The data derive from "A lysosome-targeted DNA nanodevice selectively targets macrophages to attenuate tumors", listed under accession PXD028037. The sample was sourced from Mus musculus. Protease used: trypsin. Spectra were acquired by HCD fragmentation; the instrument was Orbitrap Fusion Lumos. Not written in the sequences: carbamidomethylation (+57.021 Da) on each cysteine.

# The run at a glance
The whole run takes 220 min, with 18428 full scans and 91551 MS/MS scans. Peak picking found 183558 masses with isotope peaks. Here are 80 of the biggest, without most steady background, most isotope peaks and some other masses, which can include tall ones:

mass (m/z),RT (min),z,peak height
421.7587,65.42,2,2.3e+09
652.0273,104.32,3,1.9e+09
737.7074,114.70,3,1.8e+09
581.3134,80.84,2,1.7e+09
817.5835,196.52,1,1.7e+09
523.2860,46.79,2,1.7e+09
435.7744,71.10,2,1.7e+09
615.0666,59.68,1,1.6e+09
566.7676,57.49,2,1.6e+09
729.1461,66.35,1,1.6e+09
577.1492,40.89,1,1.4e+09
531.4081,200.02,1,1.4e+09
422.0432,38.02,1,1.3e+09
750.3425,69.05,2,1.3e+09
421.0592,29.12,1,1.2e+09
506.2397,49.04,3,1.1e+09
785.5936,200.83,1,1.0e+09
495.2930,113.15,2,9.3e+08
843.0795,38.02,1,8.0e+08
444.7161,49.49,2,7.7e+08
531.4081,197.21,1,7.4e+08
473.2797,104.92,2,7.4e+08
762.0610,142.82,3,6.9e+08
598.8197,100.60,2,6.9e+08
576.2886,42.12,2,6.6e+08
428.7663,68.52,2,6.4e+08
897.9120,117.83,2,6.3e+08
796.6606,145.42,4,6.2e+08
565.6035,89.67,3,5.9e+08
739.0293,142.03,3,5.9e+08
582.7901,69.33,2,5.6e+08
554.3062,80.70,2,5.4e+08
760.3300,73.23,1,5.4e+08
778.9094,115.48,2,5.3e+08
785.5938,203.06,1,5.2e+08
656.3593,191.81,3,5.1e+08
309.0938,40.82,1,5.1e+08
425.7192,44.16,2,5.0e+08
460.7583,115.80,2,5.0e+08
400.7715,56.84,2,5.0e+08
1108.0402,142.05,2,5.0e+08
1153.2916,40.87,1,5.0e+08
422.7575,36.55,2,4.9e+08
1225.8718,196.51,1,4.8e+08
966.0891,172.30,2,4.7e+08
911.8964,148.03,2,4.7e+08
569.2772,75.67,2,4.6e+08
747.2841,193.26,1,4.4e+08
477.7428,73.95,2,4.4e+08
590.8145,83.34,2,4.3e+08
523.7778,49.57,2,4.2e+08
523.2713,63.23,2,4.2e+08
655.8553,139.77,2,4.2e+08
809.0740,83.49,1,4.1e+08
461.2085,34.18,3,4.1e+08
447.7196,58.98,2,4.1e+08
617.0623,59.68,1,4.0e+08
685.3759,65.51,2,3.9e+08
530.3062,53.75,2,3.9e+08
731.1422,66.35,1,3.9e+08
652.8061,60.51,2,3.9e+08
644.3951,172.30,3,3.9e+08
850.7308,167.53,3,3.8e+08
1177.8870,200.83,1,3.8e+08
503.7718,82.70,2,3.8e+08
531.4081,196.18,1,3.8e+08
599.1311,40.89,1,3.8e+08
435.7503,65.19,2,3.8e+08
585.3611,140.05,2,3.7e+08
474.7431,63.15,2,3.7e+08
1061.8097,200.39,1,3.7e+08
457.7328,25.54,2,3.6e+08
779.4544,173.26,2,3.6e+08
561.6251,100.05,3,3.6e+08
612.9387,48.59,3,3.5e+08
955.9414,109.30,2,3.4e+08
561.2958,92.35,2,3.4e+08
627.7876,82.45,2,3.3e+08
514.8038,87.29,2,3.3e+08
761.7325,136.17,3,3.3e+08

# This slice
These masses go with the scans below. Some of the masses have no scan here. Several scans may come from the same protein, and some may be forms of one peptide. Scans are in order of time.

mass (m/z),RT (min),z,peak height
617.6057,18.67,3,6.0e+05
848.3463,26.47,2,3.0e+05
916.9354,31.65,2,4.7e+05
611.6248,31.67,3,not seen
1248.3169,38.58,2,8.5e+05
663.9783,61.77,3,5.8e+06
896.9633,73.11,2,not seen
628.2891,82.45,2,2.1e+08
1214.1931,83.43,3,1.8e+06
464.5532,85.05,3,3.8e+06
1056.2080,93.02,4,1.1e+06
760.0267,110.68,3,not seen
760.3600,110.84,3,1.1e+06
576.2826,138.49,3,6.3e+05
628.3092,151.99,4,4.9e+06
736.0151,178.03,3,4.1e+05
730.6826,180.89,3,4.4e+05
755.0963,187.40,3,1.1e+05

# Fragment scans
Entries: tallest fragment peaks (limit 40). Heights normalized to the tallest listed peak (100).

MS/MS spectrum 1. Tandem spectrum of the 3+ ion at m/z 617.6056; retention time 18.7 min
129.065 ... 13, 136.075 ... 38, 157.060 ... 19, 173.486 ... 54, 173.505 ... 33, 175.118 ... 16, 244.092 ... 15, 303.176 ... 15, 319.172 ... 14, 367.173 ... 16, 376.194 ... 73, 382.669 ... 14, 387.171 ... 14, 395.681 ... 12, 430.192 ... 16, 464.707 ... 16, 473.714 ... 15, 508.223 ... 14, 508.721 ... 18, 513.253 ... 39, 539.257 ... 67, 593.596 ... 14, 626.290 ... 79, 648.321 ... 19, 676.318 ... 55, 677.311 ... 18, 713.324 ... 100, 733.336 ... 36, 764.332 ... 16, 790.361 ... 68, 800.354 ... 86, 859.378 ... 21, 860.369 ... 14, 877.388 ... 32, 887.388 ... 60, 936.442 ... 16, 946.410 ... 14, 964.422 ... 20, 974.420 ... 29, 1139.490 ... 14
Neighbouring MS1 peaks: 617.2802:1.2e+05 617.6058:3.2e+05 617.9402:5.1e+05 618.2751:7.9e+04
Assignments: y1 = 175.118; y3 = 319.172; y4 = 376.194; y5 = 539.257; y6 = 626.290; y7 = 713.324; y8 = 800.354; y9 = 887.388; y10 = 974.420; b5 = 513.253; b6 = 676.318; b7 = 733.336; b7++ = 367.173; b8 = 790.361; b8++ = 395.681; b9 = 877.388; b10 = 964.422; b8-NH3++ = 387.171; b9-H2O = 859.378; b9-NH3 = 860.369; b9-H2O++ = 430.192; b10-H2O = 946.410; b10-H2O++ = 473.714; a6 = 648.321; imm. Y = 136.075
Top hit: RNQGGYGGSSSSSSYGSGR, probability 0.99
Source protein: Heterogeneous nuclear ribonucleoprotein A1 (Hnrnpa1, P49312)

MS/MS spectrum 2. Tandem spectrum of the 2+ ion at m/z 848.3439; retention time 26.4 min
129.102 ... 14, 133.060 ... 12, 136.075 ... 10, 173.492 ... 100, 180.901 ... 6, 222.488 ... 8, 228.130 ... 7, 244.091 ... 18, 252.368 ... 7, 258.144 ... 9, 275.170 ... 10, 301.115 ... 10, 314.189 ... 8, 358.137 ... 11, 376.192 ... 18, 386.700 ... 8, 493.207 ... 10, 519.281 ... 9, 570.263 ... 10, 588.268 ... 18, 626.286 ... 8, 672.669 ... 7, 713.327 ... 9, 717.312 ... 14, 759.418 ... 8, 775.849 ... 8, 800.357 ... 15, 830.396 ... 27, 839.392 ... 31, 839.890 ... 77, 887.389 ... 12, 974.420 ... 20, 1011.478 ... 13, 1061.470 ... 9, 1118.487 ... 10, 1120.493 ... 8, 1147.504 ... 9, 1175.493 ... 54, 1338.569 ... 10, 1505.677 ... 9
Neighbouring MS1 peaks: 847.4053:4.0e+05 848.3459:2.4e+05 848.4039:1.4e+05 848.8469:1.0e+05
Relative to scan 1, the neutral mass is about 155.12 Da lighter. The peaks in common include that scan's y4, y6, y7, y8, y9 and y10. Moved by the same mass: that scan's b5 to 358.137 (b4 here).
Assignments: y4 = 376.192; y6 = 626.286; y7 = 713.327; y8 = 800.357; y9 = 887.389; y10 = 974.420; y11 = 1061.470; y12 = 1118.487; y13 = 1175.493; y14 = 1338.569; b2 = 244.091; b3 = 301.115; b4 = 358.137; imm. Y = 136.075
Top hit: N[+0.9840]QGGYGGSSSSSSYGSGR, probability 0.90 / NQ[+0.9840]GGYGGSSSSSSYGSGR, probability 0.05
Source protein: Heterogeneous nuclear ribonucleoprotein A1 (Hnrnpa1, P49312)

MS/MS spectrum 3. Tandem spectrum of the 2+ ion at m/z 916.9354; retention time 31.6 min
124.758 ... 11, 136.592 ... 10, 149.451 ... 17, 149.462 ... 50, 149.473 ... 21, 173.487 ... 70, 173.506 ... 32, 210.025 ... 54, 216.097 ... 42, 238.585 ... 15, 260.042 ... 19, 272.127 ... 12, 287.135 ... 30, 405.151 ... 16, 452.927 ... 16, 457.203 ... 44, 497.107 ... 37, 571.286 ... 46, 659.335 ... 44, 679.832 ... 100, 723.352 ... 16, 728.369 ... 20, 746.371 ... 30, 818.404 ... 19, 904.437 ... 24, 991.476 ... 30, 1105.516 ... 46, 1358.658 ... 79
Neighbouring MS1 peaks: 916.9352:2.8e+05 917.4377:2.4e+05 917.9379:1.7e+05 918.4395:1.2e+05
Assignments: y6 = 659.335; y7 = 746.371; y9 = 904.437; y10 = 991.476; y11 = 1105.516; y14 = 1358.658; y14++ = 679.832; y15++ = 723.352; b2 = 216.097; b3 = 287.135; b8 = 728.369; b5-H2O = 457.203
Top hit: TNATSPGVNSSASPQATDK, probability 0.99
Source protein: SLIT-ROBO Rho GTPase-activating protein 2 (Srgap2, Q91Z67)

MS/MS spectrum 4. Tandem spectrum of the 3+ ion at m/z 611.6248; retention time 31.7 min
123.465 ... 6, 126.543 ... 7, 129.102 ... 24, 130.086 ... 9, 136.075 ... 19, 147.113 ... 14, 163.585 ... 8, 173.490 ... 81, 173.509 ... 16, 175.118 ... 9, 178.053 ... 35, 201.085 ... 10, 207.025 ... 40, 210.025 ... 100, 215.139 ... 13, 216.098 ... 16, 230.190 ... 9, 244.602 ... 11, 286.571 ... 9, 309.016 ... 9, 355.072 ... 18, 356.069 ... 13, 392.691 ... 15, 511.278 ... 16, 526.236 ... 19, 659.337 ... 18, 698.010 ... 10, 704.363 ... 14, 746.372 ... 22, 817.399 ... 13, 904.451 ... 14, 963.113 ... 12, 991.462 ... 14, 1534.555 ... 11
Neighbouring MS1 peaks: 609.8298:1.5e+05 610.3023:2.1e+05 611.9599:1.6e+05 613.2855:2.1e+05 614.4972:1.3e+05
Same neutral mass as scan 3, at another charge and at about the same time. Shared peaks include scan 3's b2, y6, y7, y9 and y10.
Assignments: y1 = 147.113; y6 = 659.337; y7 = 746.372; y8 = 817.399; y9 = 904.451; y10 = 991.462; b2 = 216.098; y1-H2O = 129.102; y1-NH3 = 130.086
Top hit: TNATSPGVNSSASPQATDK, probability 0.90
Source protein: SLIT-ROBO Rho GTPase-activating protein 2 (Srgap2, Q91Z67)

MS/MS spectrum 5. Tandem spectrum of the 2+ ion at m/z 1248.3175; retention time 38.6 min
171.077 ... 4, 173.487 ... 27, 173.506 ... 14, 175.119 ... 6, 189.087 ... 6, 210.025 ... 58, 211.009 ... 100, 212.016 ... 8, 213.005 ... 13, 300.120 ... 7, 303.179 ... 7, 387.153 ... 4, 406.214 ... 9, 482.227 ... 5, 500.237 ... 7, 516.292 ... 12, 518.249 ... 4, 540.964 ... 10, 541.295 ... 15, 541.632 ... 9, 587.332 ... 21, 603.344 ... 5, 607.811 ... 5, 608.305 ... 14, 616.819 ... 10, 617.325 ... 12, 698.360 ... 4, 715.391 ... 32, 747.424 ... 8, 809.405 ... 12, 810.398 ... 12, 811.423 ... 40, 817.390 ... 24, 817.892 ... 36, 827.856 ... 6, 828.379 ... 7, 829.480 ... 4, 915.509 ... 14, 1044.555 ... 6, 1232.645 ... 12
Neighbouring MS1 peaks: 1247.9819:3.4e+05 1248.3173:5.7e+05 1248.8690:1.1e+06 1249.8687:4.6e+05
Assignments: nothing assigned
Top hit: none found

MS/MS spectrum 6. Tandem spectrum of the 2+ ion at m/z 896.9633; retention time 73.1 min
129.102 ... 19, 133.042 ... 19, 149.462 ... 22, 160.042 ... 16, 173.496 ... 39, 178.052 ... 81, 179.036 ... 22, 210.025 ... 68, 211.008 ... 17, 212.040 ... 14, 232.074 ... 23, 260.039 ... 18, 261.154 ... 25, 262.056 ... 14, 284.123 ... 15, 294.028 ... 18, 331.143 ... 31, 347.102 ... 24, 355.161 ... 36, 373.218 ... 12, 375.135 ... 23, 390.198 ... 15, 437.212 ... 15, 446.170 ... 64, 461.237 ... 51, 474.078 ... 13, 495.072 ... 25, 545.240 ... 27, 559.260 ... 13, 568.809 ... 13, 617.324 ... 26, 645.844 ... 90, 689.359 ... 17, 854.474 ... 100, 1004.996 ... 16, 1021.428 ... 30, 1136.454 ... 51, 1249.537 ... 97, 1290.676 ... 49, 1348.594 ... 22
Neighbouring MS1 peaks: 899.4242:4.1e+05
Assignments: y3 = 373.218; y8 = 854.474; y11++ = 568.809; y13 = 1290.676; y13++ = 645.844; y14++ = 689.359; internal PGPGQ = 437.212
Top hit: SIGSASPGPGQPPLSSPTR, probability 0.90
Source protein: Palmitoyltransferase ZDHHC5 (Zdhhc5, Q8VDZ4)
Apparently also in the isolation window: VDCAVLDCEDGVAENK/2 at m/z 897.39, with y2 = 261.154; b3 = 375.135; y3 = 390.198; b4 = 446.170; y4 = 461.237; b5 = 545.240; y6 = 617.324; y9 = 1021.428; y10 = 1136.454; y11 = 1249.537

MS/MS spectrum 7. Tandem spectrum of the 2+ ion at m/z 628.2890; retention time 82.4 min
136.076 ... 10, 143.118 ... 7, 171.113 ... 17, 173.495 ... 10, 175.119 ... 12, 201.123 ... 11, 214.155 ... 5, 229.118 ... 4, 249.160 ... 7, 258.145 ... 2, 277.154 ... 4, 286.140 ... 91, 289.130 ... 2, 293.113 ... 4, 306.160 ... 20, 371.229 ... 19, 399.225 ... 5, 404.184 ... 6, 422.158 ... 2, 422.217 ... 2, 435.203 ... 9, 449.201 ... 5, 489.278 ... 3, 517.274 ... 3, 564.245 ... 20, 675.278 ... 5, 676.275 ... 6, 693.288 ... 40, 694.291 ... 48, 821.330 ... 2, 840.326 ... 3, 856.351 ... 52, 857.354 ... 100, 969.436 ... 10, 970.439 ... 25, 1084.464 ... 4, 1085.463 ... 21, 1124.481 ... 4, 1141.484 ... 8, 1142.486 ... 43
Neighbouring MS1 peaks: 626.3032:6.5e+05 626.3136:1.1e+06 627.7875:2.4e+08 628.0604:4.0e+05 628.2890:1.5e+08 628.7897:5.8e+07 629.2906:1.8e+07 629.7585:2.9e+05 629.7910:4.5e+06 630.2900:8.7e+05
Assignments: nothing assigned
Top hit: unidentified
A peptide near this m/z would explain some peaks: LGDLYEEEMR/2 at m/z 627.79, with b2 = 171.113; y1 = 175.119; b3 = 286.140; y2 = 306.160; b4 = 399.225; y3 = 435.203; y4 = 564.245; y5 = 693.288; y6 = 856.351; y7 = 969.436; y8 = 1084.464; y9 = 1141.484

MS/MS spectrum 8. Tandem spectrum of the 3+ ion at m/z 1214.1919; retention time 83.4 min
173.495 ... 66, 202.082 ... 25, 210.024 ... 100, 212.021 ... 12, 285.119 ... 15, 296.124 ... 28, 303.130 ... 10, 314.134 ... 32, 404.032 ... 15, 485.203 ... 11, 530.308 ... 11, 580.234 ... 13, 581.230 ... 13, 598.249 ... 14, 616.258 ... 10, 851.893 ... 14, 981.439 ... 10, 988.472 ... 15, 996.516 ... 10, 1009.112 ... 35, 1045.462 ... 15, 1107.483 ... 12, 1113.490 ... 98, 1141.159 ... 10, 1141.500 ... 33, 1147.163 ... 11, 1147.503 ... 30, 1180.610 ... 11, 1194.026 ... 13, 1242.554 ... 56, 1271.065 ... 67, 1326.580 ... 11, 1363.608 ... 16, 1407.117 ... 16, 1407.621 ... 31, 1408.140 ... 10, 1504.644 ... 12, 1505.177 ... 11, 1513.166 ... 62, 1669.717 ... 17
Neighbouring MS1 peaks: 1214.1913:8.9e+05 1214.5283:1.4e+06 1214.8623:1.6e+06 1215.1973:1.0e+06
Assignments: y5 = 530.308; y9 = 988.472; y16++ = 851.893; y19++ = 1045.462; y22++ = 1194.026; y23++ = 1242.554; y24++ = 1271.065; y26++ = 1363.608; y27++ = 1407.117; y29++ = 1513.166; y32++ = 1669.717; y32+++ = 1113.490; y33+++ = 1147.163; b2 = 202.082; b3 = 303.130; b6 = 616.258; y25-NH3++ = 1326.580; y29-NH3++ = 1504.644; b3-H2O = 285.119; b6-H2O = 598.249; internal PSE-H2O = 296.124; internal PSE = 314.134; internal PDSGQ = 485.203; y33+++ M+1 = 1147.503; y27++ M+1 = 1407.621
Top hit: NSTPSEPDSGQGPPAEEEEGEEEAAKEEAEAQGVR, probability 0.90
Source protein: Hepatoma-derived growth factor (Hdgf, P51859)

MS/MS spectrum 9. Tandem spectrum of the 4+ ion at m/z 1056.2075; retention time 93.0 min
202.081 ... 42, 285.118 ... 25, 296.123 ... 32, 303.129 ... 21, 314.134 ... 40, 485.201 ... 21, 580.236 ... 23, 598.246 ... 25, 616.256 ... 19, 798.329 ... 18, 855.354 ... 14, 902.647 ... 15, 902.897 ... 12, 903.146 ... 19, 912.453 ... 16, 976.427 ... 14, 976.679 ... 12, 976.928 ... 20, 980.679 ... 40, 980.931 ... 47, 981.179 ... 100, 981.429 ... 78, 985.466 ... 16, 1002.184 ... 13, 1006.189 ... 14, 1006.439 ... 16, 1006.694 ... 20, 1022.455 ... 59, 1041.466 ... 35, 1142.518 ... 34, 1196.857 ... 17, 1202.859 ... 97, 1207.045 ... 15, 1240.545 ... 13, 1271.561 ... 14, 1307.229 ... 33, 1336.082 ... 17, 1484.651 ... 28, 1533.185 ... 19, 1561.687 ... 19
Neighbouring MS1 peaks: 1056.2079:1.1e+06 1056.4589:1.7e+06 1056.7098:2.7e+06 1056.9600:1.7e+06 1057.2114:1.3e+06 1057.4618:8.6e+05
Compared with scan 8, the neutral mass is about 581.25 Da heavier. Shared peaks include scan 8's b2, b3 and b6. Moved by the same mass, divided by the ion's charge: scan 8's y16++ to 1142.518 (y21++ here), y19++ to 1336.082 (y24++ here), y22++ to 1484.651 (y27++ here), y23++ to 1533.185 (y28++ here), y24++ to 1561.687 (y29++ here).
Assignments: y8 = 912.453; y21++ = 1142.518; y22++ = 1207.045; y23++ = 1271.561; y24++ = 1336.082; y27++ = 1484.651; y28++ = 1533.185; y28+++ = 1022.455; y29++ = 1561.687; y29+++ = 1041.466; y34+++ = 1202.859; y37+++ = 1307.229; y37++++ = 980.679; b2 = 202.081; b3 = 303.129; b6 = 616.256; b3-H2O = 285.118; b6-H2O = 598.246; internal PSE-H2O = 296.123; internal PSE = 314.134; internal PDSGQ = 485.201; y37++++ M+1 = 980.931; y37++++ M+2 = 981.179; y37++++ M+3 = 981.429
Top hit: NSTPSEPDSGQGPPAEEEEGEEEAAKEEAEAQGVRDHESL, probability 0.90
Source protein: Hepatoma-derived growth factor (Hdgf, P51859)

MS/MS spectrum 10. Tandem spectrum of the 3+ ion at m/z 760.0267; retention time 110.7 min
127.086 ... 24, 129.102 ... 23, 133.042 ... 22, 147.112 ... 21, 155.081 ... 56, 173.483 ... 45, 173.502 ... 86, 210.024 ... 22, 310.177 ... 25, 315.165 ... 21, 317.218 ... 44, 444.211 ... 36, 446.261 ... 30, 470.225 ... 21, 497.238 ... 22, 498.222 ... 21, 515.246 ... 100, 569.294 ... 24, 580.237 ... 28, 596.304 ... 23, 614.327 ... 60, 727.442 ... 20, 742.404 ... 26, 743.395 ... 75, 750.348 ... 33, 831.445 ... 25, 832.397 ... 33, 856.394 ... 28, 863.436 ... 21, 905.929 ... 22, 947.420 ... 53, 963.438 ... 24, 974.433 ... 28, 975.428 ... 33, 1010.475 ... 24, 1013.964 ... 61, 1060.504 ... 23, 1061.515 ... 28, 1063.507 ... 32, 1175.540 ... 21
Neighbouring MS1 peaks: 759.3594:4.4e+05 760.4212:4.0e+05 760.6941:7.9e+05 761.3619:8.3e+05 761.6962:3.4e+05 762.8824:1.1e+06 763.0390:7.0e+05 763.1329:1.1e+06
Assignments: y1 = 147.112; y2 = 310.177; y6 = 832.397; y7 = 947.420; y8 = 1060.504; y1-H2O = 129.102; imm. C(cam) = 133.042; y8 M+1 = 1061.515
Top hit: KPISEVTDSTCLDYMEVYK, probability 0.90
Source protein: F-box only protein 4 (Fbxo4, Q8CHQ0)

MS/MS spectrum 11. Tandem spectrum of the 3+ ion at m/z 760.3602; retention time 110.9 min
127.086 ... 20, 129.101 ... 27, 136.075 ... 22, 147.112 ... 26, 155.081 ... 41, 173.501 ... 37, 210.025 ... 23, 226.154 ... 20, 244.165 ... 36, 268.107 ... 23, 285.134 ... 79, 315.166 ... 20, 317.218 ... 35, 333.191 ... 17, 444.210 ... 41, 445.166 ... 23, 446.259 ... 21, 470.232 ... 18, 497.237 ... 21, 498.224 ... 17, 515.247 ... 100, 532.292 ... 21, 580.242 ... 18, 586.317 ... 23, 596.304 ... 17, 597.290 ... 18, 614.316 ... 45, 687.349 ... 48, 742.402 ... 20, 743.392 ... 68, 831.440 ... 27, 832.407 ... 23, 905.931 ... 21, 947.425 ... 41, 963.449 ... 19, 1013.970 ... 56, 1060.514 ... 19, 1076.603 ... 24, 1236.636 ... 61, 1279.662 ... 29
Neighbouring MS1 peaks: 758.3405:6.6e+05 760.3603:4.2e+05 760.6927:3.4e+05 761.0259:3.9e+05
Assignments: y1 = 147.112; y6 = 832.407; y7 = 947.425; y8 = 1060.514; b2 = 226.154; imm. Y = 136.075
Top hit: KPISEVTDSTCLDYMEVYK picked at isotope +1, probability 0.85 / other, probability 0.15
Source protein: F-box only protein 4 (Fbxo4, Q8CHQ0)

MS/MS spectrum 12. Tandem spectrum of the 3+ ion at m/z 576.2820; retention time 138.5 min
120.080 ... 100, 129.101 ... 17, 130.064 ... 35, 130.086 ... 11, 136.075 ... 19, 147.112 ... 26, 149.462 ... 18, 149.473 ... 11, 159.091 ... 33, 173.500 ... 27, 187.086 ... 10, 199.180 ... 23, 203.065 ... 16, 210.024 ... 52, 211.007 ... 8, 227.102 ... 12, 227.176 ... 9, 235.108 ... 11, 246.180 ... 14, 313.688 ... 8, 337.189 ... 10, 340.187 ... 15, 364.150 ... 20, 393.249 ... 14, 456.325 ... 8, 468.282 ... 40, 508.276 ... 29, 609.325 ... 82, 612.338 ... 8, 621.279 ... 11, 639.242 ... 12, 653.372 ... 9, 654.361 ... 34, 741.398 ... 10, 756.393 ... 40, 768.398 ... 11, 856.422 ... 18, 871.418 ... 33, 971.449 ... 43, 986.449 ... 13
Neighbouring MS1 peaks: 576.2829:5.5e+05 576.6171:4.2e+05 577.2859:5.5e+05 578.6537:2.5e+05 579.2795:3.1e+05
Assignments: y1 = 147.112; y2 = 246.180; y3 = 393.249; y4 = 508.276; y5 = 609.325; y6 = 756.393; y7 = 871.418; y8 = 986.449; b4 = 468.282; b5 = 654.361; b6 = 741.398; b7 = 856.422; b8 = 971.449; y1-H2O = 129.101; y1-NH3 = 130.086; y10-H2O++ = 621.279; b3-H2O = 337.189; internal SD = 203.065; internal PE = 227.102; internal PEL = 340.187; internal DFT = 364.150; imm. F = 120.080; imm. W = 159.091
Top hit: KPELWSDDFTDFVK, probability 0.99
Source protein: Serine/threonine-protein kinase 3 (Stk3, Q9JI10)

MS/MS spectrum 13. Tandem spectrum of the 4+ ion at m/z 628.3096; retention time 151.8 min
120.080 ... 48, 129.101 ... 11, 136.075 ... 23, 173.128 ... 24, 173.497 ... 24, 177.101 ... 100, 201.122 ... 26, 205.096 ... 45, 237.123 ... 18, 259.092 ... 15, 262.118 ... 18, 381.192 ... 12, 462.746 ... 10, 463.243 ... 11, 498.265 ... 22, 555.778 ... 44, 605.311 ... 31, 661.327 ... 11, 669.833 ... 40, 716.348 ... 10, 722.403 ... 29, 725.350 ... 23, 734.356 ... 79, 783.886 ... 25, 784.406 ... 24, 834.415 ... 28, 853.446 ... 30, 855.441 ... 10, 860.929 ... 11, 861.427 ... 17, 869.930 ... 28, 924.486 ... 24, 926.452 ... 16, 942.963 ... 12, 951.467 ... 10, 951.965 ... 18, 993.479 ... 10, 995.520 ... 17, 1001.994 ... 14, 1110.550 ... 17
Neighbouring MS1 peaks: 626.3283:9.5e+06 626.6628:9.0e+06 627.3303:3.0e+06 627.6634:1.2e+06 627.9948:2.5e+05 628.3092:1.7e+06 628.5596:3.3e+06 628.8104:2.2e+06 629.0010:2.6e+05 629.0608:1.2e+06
Assignments: y6 = 722.403; y7 = 853.446; y8 = 924.486; y8++ = 462.746; y9 = 995.520; y9++ = 498.265; y10 = 1110.550; y10++ = 555.778; y11++ = 605.311; y12++ = 669.833; y13++ = 734.356; y14++ = 783.886; y15++ = 834.415; y16++ = 869.930; y17++ = 951.467; y18++ = 1001.994; b2 = 205.096; b3 = 262.118; y1-H2O = 129.101; y12-NH3++ = 661.327; y13-H2O++ = 725.350; y16-H2O++ = 860.929; y16-NH3++ = 861.427; y17-NH3++ = 942.963; y18-NH3++ = 993.479; b9-H2O = 926.452; a2 = 177.101; internal VT-CO = 173.128; internal VT = 201.122; internal EE = 259.092; imm. F = 120.080; imm. Y = 136.075; y17++ M+1 = 951.965
Top hit: GFGFVTYATVEEVDAAMNARPHK, probability 0.99
Source protein: Heterogeneous nuclear ribonucleoprotein A1 (Hnrnpa1, P49312)

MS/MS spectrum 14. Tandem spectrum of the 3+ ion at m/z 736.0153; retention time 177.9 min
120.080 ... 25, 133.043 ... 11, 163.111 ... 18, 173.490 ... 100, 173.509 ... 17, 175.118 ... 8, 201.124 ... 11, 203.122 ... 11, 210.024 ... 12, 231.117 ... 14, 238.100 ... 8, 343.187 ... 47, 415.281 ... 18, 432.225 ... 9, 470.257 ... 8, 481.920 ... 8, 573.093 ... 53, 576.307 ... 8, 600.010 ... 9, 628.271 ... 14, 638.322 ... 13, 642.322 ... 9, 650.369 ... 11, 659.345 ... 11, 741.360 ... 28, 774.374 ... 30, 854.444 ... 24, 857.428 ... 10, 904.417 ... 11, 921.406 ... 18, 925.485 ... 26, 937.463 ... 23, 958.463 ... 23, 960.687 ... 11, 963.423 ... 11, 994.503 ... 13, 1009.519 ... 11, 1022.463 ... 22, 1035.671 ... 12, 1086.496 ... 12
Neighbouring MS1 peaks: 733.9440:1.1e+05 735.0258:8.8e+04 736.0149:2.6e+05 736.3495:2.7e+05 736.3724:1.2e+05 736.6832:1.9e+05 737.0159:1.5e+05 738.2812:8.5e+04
Assignments: y1 = 175.118; y3 = 432.225; y5 = 659.345; y6 = 774.374; y7 = 921.406; y8 = 1022.463; b5 = 628.271; b6 = 741.360; b7 = 854.444; b8 = 925.485; y5-NH3 = 642.322; y8-CH4SO = 958.463; a2 = 201.124; imm. F = 120.080; imm. C(cam) = 133.043
Top hit: DIFHDLIACVTM[+15.9949]DNLQER, probability 0.99
Source protein: SLIT-ROBO Rho GTPase-activating protein 2 (Srgap2, Q91Z67)

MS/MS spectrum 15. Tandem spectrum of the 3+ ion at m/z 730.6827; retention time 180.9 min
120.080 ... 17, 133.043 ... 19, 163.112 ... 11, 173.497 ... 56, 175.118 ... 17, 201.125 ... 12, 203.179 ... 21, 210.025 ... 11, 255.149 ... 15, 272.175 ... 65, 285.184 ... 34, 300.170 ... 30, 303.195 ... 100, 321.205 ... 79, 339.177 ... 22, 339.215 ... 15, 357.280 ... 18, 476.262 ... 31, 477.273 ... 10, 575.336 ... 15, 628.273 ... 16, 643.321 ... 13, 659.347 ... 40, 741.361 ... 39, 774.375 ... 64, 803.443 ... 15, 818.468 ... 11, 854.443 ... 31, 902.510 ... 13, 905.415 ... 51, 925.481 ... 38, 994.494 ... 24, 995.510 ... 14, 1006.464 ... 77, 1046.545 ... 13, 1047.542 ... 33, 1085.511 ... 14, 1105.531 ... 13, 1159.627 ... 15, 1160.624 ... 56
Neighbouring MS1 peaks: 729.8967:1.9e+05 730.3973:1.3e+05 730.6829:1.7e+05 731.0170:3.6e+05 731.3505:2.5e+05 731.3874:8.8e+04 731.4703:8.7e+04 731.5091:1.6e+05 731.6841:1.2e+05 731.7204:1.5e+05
Relative to scan 14, the neutral mass is about 16.00 Da lighter. The peaks in common include scan 14's b5, b6, b7, b8, y1, y5 and y6. Shifted by that mass: scan 14's y7 to 905.415, y8 to 1006.464.
Assignments: y1 = 175.118; y5 = 659.347; y6 = 774.375; y7 = 905.415; y8 = 1006.464; y9 = 1105.531; b5 = 628.273; b6 = 741.361; b7 = 854.443; b8 = 925.481; b9 = 1085.511; b11++ = 643.321; a2 = 201.125; imm. F = 120.080; imm. C(cam) = 133.043
Top hit: DIFHDLIACVTMDNLQER, probability 0.99
Source protein: SLIT-ROBO Rho GTPase-activating protein 2 (Srgap2, Q91Z67)

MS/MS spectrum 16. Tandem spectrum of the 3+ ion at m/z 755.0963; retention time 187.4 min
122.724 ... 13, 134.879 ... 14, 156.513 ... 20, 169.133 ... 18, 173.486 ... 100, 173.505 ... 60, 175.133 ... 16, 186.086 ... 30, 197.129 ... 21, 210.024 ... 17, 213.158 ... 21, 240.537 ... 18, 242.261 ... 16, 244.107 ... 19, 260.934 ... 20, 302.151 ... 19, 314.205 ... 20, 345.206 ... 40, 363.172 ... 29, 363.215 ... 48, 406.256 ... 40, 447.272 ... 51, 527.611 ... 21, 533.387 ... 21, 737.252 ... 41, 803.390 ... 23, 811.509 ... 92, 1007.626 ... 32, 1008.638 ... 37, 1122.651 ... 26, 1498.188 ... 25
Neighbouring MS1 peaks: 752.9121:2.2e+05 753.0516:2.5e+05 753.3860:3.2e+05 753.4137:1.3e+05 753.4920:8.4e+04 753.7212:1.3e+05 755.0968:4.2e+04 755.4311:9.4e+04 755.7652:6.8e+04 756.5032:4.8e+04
Assignments: y8 = 811.509; y8++ = 406.256; y10 = 1007.626; y11 = 1122.651; b2 = 186.086; y3-NH3 = 314.205; y9-NH3++ = 447.272; internal MAV = 302.151
Top hit: GQVSEMAVLLIDPVPQIAALAK, probability 0.60 / other, probability 0.40
Source protein: Condensin complex subunit 1 (Ncapd2, A0A0R4J0H7), if the peptide is right

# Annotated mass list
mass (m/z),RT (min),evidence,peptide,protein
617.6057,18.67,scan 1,RNQGGYGGSSSSSSYGSGR,Hnrnpa1
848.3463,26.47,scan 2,N[+0.9840]QGGYGGSSSSSSYGSGR (site uncertain),Hnrnpa1
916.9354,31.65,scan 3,TNATSPGVNSSASPQATDK,Srgap2
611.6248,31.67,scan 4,TNATSPGVNSSASPQATDK,Srgap2
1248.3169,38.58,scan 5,unknown,-
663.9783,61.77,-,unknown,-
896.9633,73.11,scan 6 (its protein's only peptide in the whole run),SIGSASPGPGQPPLSSPTR,Zdhhc5 (rests on one peptide)
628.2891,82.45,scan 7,unknown,-
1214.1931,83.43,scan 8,NSTPSEPDSGQGPPAEEEEGEEEAAKEEAEAQGVR,Hdgf
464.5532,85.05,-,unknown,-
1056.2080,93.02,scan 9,NSTPSEPDSGQGPPAEEEEGEEEAAKEEAEAQGVRDHESL,Hdgf
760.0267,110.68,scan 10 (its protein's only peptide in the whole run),KPISEVTDSTCLDYMEVYK,Fbxo4 (rests on one peptide)
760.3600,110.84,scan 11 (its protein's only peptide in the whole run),KPISEVTDSTCLDYMEVYK picked at isotope +1,Fbxo4 (rests on one peptide)
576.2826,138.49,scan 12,KPELWSDDFTDFVK,Stk3
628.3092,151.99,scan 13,GFGFVTYATVEEVDAAMNARPHK,Hnrnpa1
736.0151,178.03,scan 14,DIFHDLIACVTM[+15.9949]DNLQER,Srgap2
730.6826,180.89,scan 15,DIFHDLIACVTMDNLQER,Srgap2
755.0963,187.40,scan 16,GQVSEMAVLLIDPVPQIAALAK (uncertain),"Ncapd2, if the peptide is right"

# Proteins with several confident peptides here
- Scans 1, 2 and 13: 3 peptides of Heterogeneous nuclear ribonucleoprotein A1 (Hnrnpa1, P49312). These scans cover residues 56-78 and 300-318 of its 320 residues.
- Scans 3, 4, 14 and 15: 2 peptides of SLIT-ROBO Rho GTPase-activating protein 2 (Srgap2, Q91Z67). These scans cover residues 580-597 and 1049-1067 of its 1071 residues.
- Scans 8 and 9: 2 peptides of Hepatoma-derived growth factor (Hdgf, P51859). These scans cover residues 198-237 of its 237 residues.